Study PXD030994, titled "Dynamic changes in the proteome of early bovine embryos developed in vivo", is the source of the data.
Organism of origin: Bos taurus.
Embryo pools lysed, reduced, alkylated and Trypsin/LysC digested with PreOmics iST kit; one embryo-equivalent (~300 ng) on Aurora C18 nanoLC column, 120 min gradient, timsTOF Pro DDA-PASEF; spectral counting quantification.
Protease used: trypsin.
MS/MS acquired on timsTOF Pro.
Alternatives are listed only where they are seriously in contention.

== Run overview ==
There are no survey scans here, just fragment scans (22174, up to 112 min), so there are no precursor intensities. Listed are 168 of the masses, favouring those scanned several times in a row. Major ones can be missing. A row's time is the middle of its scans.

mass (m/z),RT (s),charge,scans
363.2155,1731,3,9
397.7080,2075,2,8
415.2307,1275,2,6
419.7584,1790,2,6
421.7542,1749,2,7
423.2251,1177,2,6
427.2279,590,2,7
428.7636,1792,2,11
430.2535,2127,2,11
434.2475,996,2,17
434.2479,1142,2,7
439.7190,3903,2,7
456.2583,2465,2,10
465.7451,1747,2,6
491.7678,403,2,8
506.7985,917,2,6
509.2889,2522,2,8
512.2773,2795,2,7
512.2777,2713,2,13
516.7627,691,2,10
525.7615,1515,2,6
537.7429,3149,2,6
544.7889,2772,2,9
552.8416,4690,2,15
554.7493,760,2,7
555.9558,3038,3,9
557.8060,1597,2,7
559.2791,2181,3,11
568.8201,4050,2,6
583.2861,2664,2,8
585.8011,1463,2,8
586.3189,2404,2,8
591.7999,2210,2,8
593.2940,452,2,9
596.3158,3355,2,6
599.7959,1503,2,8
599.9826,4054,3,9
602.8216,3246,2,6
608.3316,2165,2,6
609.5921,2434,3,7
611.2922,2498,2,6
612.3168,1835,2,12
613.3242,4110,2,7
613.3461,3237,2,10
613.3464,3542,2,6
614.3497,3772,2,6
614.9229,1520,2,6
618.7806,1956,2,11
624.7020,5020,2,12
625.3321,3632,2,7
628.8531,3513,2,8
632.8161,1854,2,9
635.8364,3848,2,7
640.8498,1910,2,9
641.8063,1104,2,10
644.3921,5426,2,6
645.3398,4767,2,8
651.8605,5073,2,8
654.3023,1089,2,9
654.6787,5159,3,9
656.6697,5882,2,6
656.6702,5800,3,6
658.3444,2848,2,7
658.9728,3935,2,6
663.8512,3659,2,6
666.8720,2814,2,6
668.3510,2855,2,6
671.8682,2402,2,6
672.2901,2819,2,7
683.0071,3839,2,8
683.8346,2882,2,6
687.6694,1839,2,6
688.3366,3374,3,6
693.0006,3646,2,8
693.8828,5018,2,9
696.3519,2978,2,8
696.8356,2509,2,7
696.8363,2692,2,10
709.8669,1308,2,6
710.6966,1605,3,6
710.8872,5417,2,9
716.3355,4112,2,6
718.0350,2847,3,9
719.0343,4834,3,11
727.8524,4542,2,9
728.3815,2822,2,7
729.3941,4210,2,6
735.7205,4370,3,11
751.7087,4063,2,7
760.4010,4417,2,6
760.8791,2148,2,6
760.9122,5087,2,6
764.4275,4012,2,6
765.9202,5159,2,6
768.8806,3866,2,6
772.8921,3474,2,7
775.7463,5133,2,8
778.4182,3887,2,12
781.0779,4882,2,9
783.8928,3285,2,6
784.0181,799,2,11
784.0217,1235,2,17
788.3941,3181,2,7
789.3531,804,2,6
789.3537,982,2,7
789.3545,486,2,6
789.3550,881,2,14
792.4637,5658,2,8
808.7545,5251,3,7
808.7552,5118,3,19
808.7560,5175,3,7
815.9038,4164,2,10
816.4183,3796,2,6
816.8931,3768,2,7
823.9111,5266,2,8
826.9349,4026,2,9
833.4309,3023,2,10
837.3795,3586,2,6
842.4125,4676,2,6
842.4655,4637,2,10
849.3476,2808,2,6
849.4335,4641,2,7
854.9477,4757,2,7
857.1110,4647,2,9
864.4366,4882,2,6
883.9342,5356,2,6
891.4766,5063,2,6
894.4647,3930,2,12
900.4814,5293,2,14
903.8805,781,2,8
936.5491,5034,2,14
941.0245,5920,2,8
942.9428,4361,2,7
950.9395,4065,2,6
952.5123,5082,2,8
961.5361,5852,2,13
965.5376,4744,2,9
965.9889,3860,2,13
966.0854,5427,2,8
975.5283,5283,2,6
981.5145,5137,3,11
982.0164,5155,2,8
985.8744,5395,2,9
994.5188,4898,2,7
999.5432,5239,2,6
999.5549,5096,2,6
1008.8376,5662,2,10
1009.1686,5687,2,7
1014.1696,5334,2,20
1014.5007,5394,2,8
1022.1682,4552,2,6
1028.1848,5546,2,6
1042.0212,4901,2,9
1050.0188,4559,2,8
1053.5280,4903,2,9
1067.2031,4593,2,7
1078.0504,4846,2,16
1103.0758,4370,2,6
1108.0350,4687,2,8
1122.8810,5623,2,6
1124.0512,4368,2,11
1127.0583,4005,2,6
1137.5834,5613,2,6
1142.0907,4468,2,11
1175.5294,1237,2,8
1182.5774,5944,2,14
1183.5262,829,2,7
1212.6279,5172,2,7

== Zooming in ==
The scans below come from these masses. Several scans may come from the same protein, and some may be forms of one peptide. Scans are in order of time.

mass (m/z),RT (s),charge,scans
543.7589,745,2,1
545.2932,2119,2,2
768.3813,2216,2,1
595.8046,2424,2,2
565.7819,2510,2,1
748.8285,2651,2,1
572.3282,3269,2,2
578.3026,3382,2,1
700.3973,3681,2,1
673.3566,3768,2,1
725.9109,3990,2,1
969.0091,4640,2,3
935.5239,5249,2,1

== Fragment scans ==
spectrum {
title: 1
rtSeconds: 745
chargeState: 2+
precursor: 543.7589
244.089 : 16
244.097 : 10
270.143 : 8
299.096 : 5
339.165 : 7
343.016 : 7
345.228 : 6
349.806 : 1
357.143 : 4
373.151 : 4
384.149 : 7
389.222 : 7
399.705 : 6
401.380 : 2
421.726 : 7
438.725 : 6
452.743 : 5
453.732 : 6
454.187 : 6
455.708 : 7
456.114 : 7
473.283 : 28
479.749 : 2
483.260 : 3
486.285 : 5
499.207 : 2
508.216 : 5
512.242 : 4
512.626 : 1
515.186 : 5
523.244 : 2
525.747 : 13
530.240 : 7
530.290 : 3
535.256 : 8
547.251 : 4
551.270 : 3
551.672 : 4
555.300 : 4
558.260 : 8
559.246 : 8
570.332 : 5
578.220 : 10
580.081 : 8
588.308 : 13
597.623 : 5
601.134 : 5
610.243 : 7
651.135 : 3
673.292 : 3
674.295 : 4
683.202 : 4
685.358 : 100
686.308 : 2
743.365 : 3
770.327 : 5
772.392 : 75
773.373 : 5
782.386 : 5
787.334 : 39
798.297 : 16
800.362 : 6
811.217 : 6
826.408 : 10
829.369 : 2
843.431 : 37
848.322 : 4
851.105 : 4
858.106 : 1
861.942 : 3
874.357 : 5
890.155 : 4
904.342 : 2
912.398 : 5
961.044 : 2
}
Annotated peaks: y3 +GLR 345.228, y4 +Q 473.283, y5 +D 588.308, y6 +P 685.358, y7 +S 772.392, y8 +A 843.431, b2 +DQ 244.089, b5 +ASP 499.207, b9 912.398, y8-17 826.408, b4-18 384.149, p-17(2+) 535.256
Best candidate: DQASPDQGLR
Match confidence: secure, 99%

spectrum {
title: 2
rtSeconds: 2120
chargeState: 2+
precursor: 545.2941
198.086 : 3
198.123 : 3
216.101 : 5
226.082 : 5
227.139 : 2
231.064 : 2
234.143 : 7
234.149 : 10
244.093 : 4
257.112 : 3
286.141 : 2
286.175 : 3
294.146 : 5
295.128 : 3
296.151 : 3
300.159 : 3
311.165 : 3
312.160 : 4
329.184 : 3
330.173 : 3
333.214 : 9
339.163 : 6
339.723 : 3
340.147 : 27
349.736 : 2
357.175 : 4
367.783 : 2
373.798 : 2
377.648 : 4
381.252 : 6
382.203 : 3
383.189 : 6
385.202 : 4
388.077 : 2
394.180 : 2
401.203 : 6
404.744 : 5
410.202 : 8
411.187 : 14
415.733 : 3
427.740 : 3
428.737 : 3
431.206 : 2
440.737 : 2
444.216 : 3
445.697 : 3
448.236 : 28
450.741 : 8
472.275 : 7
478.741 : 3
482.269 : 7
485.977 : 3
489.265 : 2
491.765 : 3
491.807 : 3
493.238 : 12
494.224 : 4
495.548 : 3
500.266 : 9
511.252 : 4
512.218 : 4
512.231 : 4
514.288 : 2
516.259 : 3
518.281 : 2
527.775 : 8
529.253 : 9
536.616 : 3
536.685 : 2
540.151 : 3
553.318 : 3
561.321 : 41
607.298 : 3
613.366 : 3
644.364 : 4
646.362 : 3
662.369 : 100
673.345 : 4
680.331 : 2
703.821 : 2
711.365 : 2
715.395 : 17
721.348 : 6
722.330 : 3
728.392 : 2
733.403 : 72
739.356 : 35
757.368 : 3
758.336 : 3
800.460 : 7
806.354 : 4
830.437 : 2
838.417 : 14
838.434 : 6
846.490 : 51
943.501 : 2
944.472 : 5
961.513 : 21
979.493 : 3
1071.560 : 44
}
Annotated peaks: y2 +SK 234.143, y3 +V 333.214, y4 +D 448.236, y5 +L 561.321, y6 +T 662.369, y7 +A 733.403, y8 +L 846.490, y9 +D 961.513, b2 +QD 244.093, b3 +L 357.175, b5 +AT 529.253, b7 +LD 757.368, y4-17 431.206, y6-18 644.364, y7-18 715.395, y9-18 943.501, b2-18 226.082, b3-18 339.163, b3-17 340.147, b4-18 410.202, b4-17 411.187, b5-18 511.252, b5-17 512.231, b7-18 739.356, b8-18 838.434, a3 329.184, internal-LAT 286.175, internal-DLAT 401.203
Best candidate: QDLATLDVSK
Match confidence: secure, 99%

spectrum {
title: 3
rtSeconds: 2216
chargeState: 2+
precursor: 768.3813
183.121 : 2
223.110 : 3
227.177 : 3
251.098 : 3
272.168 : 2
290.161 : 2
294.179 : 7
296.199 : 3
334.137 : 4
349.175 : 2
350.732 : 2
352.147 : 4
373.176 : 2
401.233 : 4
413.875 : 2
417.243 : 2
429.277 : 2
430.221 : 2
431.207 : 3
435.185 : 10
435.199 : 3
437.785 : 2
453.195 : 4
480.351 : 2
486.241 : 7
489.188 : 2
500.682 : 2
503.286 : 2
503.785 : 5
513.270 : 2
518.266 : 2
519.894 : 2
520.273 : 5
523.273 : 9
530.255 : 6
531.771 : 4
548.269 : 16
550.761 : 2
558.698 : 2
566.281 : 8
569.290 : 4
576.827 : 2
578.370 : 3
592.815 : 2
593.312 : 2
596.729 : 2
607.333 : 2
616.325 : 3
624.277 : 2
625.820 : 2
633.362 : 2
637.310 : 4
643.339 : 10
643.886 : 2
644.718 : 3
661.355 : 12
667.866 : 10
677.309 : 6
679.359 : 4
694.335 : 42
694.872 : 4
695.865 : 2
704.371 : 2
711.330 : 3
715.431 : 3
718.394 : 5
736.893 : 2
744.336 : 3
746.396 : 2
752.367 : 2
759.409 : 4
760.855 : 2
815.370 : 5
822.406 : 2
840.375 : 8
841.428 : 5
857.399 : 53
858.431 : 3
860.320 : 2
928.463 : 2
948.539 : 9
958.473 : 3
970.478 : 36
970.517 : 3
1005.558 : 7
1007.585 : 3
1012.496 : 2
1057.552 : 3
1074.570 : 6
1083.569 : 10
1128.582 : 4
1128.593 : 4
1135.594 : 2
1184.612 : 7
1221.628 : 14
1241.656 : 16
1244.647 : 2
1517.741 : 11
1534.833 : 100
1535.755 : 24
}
Annotated peaks: y5 523.273, y6 +N 637.310, y7 +G 694.335, y8 +Y 857.399, y9 +L 970.478, y10 +L 1083.569, y11 +T 1184.612, y11(2+) 592.815, y12(2+) +T 643.339, b2 +SY 251.098, b3 +T 352.147, b4 +T 453.195, b5 +L 566.281, b6 +L 679.359, y7-17 677.309, y8-17 840.375, b3-18 334.137, b4-18 435.185, b5-18 548.269, b6-18 661.355, a2 223.110, p 1535.755, y11(2+) 13C 593.312
Best candidate: SYTTLLYGNGPGHR
Match confidence: secure, 99%
Likely co-fragmented peptide: VTLSEGPHHVALFK, 2+, precursor 767.92. Ions: y2 294.179, y8 948.539, b9 958.473, y9 1005.558, b11 1128.582, y11 1221.628, b12 1241.656

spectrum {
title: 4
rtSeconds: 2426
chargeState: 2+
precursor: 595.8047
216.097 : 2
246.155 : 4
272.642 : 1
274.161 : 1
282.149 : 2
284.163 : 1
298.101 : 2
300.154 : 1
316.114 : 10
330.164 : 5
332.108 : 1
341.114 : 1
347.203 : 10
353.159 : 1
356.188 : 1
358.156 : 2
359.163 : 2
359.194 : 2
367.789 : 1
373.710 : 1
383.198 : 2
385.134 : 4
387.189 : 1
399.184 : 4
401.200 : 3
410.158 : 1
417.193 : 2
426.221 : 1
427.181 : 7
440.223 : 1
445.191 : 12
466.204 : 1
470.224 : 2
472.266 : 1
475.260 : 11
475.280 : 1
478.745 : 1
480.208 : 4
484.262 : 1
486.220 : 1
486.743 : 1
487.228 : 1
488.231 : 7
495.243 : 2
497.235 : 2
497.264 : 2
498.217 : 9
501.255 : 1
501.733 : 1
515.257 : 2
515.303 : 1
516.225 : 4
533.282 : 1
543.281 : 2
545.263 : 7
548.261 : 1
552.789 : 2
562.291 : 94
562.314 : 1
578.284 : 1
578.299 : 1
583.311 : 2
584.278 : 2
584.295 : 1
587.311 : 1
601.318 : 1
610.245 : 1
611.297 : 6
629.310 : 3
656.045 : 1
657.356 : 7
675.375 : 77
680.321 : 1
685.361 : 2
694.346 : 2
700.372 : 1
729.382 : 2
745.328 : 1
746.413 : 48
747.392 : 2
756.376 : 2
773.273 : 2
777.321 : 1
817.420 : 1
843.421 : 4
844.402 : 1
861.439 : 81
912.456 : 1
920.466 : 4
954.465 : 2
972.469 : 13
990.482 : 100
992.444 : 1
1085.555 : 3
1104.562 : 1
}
Annotated peaks: y2 +AR 246.155, y3 +T 347.203, y4 +Q 475.260, y5 +S 562.291, y6 +L 675.375, y7 +A 746.413, y7(2+) 373.710, y8 +D 861.439, y9 +E 990.482, b3 +SLE 330.164, b4 +D 445.191, b5 +A 516.225, b6 +L 629.310, b8 +SQ 844.402, y5-17 545.263, y5-18(2+) 272.642, y7-17 729.382, y8-18 843.421, y9-18 972.469, y9-18(2+) 486.743, y9-17(2+) 487.228, y10-18 1085.555, y10-18(2+) 543.281, b4-18 427.181, b5-18 498.217, b6-18 611.297, a4 417.193, a5 488.231, a6 601.318, internal-SQ 216.097, internal-EDA-18 298.101, internal-DAL 300.154, internal-EDA 316.114, internal-DALS 387.189
Best candidate: SLEDALSQTAR
Match confidence: secure, 99%

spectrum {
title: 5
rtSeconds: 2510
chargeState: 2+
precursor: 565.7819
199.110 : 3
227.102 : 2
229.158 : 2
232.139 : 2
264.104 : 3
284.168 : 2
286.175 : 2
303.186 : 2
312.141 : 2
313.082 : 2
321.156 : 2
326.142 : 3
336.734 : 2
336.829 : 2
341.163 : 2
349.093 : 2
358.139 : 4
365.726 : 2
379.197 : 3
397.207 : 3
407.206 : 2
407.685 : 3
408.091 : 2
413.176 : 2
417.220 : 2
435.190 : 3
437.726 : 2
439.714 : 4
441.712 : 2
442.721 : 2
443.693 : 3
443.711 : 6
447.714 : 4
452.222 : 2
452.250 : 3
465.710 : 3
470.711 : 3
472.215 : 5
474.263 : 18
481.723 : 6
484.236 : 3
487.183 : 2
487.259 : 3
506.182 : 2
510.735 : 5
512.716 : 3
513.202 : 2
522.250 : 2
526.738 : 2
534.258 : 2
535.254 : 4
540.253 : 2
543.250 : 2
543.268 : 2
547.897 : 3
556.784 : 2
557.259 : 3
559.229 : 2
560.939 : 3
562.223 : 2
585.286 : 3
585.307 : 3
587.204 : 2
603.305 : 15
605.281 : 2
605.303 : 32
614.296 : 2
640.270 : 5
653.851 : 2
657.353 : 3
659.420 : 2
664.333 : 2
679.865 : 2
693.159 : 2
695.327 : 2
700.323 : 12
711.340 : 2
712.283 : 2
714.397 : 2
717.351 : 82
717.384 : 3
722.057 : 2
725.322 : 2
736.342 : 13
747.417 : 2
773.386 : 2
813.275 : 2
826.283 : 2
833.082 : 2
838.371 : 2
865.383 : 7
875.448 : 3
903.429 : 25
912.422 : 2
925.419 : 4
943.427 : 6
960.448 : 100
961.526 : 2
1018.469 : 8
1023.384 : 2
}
Annotated peaks: y2 +GR 232.139, y4 +LE 474.263, y5 +E 603.305, y6 +N 717.351, y7 +W 903.429, y7(2+) 452.222, y8 +G 960.448, y6-17 700.323, y7-17(2+) 443.711, y8-17 943.427, y8-17(2+) 472.215, b6-17 640.270, p-18(2+) 556.784, p-17(2+) 557.259, internal-WNEL 543.250
Best candidate: AVGWNELEGR
Match confidence: secure, 99%
Likely co-fragmented peptide: IGPEMPTMTR, 2+, precursor 566.78. Ions: b4 397.207, y3 407.206, y5 605.303, y6 736.342, y7 865.383

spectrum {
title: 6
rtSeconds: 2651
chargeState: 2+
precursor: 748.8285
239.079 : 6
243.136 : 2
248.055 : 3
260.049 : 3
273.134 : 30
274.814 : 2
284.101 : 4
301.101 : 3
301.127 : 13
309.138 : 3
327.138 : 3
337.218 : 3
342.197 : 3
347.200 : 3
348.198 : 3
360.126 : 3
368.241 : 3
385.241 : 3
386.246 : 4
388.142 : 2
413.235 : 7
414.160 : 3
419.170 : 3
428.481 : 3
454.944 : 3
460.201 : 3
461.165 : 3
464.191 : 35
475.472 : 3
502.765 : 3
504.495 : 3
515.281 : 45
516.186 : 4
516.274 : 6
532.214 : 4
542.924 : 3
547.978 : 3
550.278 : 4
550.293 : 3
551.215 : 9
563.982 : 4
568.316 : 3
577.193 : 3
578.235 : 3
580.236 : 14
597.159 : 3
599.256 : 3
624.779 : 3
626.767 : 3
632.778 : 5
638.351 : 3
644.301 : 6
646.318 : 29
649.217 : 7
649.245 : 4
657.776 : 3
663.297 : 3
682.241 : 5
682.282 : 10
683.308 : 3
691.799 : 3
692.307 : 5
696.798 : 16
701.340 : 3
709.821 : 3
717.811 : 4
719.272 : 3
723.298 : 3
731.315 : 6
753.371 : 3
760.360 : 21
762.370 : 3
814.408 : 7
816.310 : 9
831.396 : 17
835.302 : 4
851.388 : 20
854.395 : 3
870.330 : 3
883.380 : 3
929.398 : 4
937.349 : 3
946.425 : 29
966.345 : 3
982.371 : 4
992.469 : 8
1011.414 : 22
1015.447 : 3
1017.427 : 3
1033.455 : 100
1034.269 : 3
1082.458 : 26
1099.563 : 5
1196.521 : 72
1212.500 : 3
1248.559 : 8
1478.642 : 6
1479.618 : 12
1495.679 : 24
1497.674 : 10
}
Annotated peaks: y5 515.281, y6 +M 646.318, y7 +N 760.360, y8 +A 831.396, y9 +D 946.425, y10 +S 1033.455, y11 +Y 1196.521, y12(2+) +W 691.799, b2 +NW 301.127, b3 +Y 464.191, b4 +S 551.215, b8 982.371, y9-17 929.398, y10-18 1015.447, b2-17 284.101, b5-17 649.217, b6-18 719.272, a2 273.134, internal-SDAN 388.142
Best candidate: NWYSDANMPAEAK
Match confidence: secure, 99%

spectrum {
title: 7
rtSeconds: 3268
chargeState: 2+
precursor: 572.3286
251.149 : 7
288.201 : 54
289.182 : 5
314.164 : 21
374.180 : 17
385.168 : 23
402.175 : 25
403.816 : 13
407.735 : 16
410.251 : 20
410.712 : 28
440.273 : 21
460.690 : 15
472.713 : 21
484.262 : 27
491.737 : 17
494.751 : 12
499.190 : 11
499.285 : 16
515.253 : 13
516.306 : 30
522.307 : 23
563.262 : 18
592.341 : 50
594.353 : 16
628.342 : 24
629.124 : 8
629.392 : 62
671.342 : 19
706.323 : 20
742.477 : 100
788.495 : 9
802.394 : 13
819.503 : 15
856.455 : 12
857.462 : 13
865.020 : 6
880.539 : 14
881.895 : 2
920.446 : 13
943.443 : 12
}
Annotated peaks: y2 +LR 288.201, y4 +ID 516.306, y5 +L 629.392, y6 +I 742.477, y7(2+) +H 440.273, b3 +TYH 402.175, b4 +I 515.253, b5 +L 628.342, b7 +ID 856.455, y4-17 499.285, a3 374.180, internal-HI 251.149, b7 13C 857.462
Best candidate: TYHILIDLR
Match confidence: secure, 99%

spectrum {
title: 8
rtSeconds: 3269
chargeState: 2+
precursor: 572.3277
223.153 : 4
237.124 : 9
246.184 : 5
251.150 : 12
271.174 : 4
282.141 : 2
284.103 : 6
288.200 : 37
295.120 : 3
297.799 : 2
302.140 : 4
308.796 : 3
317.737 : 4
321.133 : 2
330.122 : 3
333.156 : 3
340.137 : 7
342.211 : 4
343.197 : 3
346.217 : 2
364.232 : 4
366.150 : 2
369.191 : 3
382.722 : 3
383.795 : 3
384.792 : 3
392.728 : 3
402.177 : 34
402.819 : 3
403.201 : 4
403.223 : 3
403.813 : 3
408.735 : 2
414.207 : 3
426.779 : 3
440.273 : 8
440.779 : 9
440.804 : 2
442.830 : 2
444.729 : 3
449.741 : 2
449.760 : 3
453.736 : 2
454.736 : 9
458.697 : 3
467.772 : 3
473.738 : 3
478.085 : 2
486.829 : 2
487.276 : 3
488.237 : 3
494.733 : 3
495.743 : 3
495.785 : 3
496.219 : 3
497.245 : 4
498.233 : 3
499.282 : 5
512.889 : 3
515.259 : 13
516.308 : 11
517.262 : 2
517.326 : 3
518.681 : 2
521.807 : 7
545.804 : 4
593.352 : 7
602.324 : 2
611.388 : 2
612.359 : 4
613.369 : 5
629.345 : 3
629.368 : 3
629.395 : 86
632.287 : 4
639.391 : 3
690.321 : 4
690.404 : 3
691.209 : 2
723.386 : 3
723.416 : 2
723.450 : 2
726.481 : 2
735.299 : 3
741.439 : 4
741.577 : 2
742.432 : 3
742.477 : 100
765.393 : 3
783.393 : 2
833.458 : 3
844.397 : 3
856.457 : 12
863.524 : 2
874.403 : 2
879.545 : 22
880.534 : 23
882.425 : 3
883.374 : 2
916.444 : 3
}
The same precursor as scan 7 and at about the same time. Recurring here: that scan's b3, b4, b7, y2, y4, y5, y6 and y7(2+).
Annotated peaks: y2 +LR 288.200, y3 +D 403.223, y4 +I 516.308, y5 +L 629.395, y6 +I 742.477, y7 +H 879.545, y7(2+) 440.273, y8(2+) +Y 521.807, b3 +TYH 402.177, b4 +I 515.259, b6 +LI 741.439, b7 +D 856.457, y2-17 271.174, y4-17 499.282, y5-18 611.388, b4-18 497.245, b6-18 723.416, a2 237.124, internal-HI-28 223.153, internal-HI 251.150, internal-HIL 364.232, y7(2+) 13C 440.779
Best candidate: TYHILIDLR
Match confidence: secure, 99%

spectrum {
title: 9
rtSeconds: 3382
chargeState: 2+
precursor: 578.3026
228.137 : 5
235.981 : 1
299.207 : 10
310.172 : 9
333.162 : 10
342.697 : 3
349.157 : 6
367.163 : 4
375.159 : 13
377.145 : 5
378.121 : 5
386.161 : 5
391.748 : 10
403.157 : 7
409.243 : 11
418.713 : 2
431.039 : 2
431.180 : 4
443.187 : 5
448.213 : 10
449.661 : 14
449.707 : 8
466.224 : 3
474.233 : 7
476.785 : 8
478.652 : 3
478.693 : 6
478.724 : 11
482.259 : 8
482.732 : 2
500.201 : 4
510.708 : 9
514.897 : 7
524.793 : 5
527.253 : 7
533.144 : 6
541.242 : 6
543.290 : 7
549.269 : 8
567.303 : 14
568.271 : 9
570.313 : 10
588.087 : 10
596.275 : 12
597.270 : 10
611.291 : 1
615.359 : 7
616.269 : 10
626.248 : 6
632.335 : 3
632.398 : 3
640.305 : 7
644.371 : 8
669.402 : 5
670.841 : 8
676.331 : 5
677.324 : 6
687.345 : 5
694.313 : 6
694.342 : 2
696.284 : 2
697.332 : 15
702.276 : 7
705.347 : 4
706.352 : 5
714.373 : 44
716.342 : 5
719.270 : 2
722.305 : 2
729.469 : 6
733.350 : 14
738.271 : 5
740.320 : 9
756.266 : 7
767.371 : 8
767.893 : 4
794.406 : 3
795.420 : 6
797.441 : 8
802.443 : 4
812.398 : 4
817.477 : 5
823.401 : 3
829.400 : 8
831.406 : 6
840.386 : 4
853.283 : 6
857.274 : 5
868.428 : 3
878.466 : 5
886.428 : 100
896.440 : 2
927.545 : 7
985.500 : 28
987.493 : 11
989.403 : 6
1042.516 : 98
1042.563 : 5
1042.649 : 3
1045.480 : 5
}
Annotated peaks: y2 +YK 310.172, y3 +V 409.243, y5 +GT 567.303, y6 +F 714.373, y7 +D 829.400, y8 +G 886.428, y9 +V 985.500, y10 +G 1042.516, y7-17 812.398, y8-18 868.428, internal-GDFG 377.145
Best candidate: IGVGDFGTVYK
Match confidence: secure, 99%

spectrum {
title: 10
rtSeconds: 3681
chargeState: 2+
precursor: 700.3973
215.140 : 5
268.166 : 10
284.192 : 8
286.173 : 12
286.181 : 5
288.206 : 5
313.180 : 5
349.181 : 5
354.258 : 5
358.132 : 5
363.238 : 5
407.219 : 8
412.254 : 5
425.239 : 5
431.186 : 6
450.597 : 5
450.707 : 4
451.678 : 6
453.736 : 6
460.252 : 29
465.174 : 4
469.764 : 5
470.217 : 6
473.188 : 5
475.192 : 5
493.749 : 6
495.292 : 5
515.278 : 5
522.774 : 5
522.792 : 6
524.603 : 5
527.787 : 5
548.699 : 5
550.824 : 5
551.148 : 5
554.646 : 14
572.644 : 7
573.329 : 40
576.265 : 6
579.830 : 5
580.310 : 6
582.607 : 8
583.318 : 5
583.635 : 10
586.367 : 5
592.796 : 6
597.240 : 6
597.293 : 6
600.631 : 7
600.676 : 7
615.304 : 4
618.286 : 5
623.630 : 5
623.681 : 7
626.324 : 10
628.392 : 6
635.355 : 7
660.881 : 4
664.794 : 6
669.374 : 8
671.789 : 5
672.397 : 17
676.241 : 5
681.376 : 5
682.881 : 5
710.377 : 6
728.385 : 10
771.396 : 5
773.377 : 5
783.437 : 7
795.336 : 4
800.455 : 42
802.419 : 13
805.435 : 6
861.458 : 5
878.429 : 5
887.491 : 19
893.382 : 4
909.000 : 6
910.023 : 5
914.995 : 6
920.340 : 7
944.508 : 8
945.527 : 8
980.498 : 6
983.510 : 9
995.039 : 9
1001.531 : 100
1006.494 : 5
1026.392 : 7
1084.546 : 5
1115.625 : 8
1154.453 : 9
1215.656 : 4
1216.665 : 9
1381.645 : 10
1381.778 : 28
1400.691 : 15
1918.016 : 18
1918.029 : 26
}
Annotated peaks: y4 460.252, y5 +L 573.329, y6 +V 672.397, y7 +Q 800.455, y8 +S 887.491, y9 +G 944.508, y10 +G 1001.531, y12 +TL 1215.656, b3 +LAT 286.173, b8 728.385, y10-18 983.510, b3-18 268.166, b6-18 495.292, b8-18 710.377, internal-LGL 284.192
Best candidate: LATLGGSQVLGLDR
Match confidence: secure, 99%

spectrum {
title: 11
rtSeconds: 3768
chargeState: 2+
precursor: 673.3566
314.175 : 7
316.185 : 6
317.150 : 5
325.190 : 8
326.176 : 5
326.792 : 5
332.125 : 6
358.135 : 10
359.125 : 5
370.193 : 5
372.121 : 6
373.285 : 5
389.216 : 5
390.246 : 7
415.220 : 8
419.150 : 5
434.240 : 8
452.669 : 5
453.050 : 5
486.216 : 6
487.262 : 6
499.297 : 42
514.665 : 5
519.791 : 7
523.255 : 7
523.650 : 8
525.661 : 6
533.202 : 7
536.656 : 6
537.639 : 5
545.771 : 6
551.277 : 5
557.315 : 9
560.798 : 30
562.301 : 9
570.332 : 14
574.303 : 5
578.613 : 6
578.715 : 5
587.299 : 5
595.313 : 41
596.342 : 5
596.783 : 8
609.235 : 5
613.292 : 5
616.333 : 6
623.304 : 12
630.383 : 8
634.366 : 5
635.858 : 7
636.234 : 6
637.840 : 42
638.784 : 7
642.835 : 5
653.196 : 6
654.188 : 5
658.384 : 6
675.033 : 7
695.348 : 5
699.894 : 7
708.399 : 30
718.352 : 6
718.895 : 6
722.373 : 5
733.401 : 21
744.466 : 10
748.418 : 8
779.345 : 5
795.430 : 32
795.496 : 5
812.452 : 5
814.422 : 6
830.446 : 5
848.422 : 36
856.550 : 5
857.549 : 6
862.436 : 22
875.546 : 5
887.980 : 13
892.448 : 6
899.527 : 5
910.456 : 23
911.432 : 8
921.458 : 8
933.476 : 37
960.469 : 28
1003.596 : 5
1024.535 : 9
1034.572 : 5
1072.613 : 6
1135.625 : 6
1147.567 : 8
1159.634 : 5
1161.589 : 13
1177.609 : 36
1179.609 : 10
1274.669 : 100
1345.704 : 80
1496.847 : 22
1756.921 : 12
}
Annotated peaks: y5 595.313, y6 +L 708.399, y7 +S 795.430, y8 +D 910.456, y10(2+) +PL 560.798, y11 +G 1177.609, y12 +P 1274.669, y12(2+) 637.840, b6 551.277, y7-18(2+) 389.216, y8-18 892.448, p 1345.704
Best candidate: APGPLDSLYGTVR
Match confidence: secure, 99%

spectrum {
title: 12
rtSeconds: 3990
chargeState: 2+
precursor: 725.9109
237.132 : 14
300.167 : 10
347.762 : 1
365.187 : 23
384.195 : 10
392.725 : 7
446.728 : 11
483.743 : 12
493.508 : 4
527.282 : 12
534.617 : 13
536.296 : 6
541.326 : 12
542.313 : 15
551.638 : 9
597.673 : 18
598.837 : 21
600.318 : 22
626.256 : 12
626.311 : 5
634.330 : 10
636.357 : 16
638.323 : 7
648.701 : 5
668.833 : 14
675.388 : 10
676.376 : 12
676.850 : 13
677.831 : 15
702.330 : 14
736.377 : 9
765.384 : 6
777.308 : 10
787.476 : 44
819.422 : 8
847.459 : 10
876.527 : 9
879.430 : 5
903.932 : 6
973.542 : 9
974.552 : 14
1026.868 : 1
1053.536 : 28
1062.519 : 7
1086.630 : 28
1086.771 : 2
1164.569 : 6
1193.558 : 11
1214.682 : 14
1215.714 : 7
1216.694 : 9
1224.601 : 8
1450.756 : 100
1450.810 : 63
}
Annotated peaks: y7 787.476, y8 +W 973.542, y9 +L 1086.630, y10 +Q 1214.682, y11(2+) +H 676.376, b2 +VH 237.132, b3 +Q 365.187, y10-18(2+) 598.837, b7-17 847.459, p 1450.810
Best candidate: VHQLWLSVEALR
Match confidence: probable, 90%

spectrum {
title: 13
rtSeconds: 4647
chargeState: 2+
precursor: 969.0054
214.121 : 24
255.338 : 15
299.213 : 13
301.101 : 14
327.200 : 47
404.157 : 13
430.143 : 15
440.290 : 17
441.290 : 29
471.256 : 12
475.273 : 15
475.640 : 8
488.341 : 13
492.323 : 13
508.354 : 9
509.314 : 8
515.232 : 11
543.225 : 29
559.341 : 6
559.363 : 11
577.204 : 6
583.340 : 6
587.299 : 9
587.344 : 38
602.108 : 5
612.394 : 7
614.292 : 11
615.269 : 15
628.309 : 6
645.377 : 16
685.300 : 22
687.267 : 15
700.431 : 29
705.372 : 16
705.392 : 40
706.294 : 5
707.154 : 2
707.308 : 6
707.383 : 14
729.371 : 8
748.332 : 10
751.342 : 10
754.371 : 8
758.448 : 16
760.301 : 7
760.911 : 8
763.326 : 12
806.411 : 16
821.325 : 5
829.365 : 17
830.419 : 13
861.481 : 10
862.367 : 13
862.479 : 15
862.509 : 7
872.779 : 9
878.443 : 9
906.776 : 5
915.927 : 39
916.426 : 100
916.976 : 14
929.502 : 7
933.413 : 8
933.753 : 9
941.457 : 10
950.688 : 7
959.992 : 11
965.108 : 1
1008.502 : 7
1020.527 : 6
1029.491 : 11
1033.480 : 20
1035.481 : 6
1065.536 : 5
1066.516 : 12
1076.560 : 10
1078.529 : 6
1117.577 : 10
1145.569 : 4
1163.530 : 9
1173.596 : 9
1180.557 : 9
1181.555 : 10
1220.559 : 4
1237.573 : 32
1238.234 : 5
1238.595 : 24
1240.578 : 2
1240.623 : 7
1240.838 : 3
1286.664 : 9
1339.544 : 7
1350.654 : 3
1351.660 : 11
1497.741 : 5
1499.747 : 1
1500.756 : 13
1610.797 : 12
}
Annotated peaks: y7 705.392, y9 +GV 861.481, y10 +M[+15.9949] 1008.502, y11 +G 1065.536, y12 +D 1180.557, y13 +G 1237.573, y14 +L 1350.654, y15 +F 1497.741, y16 +L 1610.797, b2 +NV 214.121, b3 +I 327.200, b4 +L 440.290, b5 +F 587.344, b6 +L 700.431, b9 +GDG 929.502, b10 +M[+15.9949] 1076.560, y12-17 1163.530, y13-17 1220.559, y14-64 1286.664, a3 299.213, p-18(2+) 959.992, y12 13C 1181.555
Best candidate: NVILFLGDGM[+15.9949]GVSTVTAAR
Match confidence: secure, 99%

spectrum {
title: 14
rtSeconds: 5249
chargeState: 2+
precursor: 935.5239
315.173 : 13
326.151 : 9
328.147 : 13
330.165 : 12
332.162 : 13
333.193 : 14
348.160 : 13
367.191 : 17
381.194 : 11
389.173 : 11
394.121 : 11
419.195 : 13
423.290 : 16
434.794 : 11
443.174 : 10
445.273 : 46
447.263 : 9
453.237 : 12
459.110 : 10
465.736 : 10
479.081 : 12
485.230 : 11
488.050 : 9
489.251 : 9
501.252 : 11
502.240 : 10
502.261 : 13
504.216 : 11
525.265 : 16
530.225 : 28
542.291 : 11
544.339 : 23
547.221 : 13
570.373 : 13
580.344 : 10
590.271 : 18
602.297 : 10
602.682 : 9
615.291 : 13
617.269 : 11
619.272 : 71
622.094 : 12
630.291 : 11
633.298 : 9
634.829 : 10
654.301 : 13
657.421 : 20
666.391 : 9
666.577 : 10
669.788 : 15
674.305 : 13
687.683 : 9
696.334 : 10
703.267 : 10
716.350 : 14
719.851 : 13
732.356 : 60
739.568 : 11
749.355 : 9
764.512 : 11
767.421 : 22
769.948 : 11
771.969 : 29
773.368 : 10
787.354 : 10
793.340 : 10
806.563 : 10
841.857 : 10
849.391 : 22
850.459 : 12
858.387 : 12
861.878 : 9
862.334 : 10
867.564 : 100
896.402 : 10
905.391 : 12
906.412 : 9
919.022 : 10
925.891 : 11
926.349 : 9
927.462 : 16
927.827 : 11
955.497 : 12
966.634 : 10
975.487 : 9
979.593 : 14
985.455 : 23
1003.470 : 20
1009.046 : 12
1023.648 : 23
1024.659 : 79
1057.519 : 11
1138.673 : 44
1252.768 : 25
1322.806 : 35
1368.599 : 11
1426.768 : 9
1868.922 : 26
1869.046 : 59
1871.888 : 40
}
Annotated peaks: y4 445.273, y5 +V 544.339, y6 +L 657.421, y8 +PI 867.564, y9 +V 966.634, y10 +G 1023.648, y11 +D 1138.673, y13 +AL 1322.806, y15(2+) +SE 769.948, b3 +MVT 332.162, b4 +S 419.195, b6 +EA 619.272, b7 +L 732.356, b10 +DGV 1003.470, b5-18 530.225, b10-18 985.455
Best candidate: MVTSEALDGVPILVLANK
Match confidence: secure, 99%

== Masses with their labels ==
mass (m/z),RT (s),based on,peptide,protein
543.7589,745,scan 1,DQASPDQGLR,WEE2
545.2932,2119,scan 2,QDLATLDVSK,EIF2S3
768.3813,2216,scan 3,SYTTLLYGNGPGHR,alkaline phosphatase (E1BJE3)
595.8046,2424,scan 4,SLEDALSQTAR,IMMT
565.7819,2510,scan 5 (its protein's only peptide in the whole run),AVGWNELEGR,PCBD1 (rests on one peptide)
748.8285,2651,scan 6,NWYSDANMPAEAK,alkaline phosphatase (E1BJE3)
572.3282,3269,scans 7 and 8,TYHILIDLR,TACSTD2
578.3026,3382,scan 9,IGVGDFGTVYK,WEE2
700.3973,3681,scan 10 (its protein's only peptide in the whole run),LATLGGSQVLGLDR,GDA (rests on one peptide)
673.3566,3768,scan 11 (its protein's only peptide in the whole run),APGPLDSLYGTVR,PROM2 (rests on one peptide)
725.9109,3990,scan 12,VHQLWLSVEALR,IMMT
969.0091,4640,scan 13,NVILFLGDGM[+15.9949]GVSTVTAAR,alkaline phosphatase (E1BJE3)
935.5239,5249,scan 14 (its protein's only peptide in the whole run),MVTSEALDGVPILVLANK,ARFRP1 (rests on one peptide)

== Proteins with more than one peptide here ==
- Scans 1 and 9: 2 peptides of Wee1-like protein kinase (WEE2, A0AAA9TMY2). These scans cover residues 74-83 and 221-231 of its 566 residues.
- Scans 3, 6 and 13: 3 peptides of alkaline phosphatase (LOC516378, E1BJE3). These scans cover residues 54-72, 186-198 and 406-419 of its 530 residues.
- Scans 4 and 12: 2 peptides of MICOS complex subunit MIC60 (IMMT, F1MXX0). These scans cover residues 212-222 and 550-561 of its 749 residues.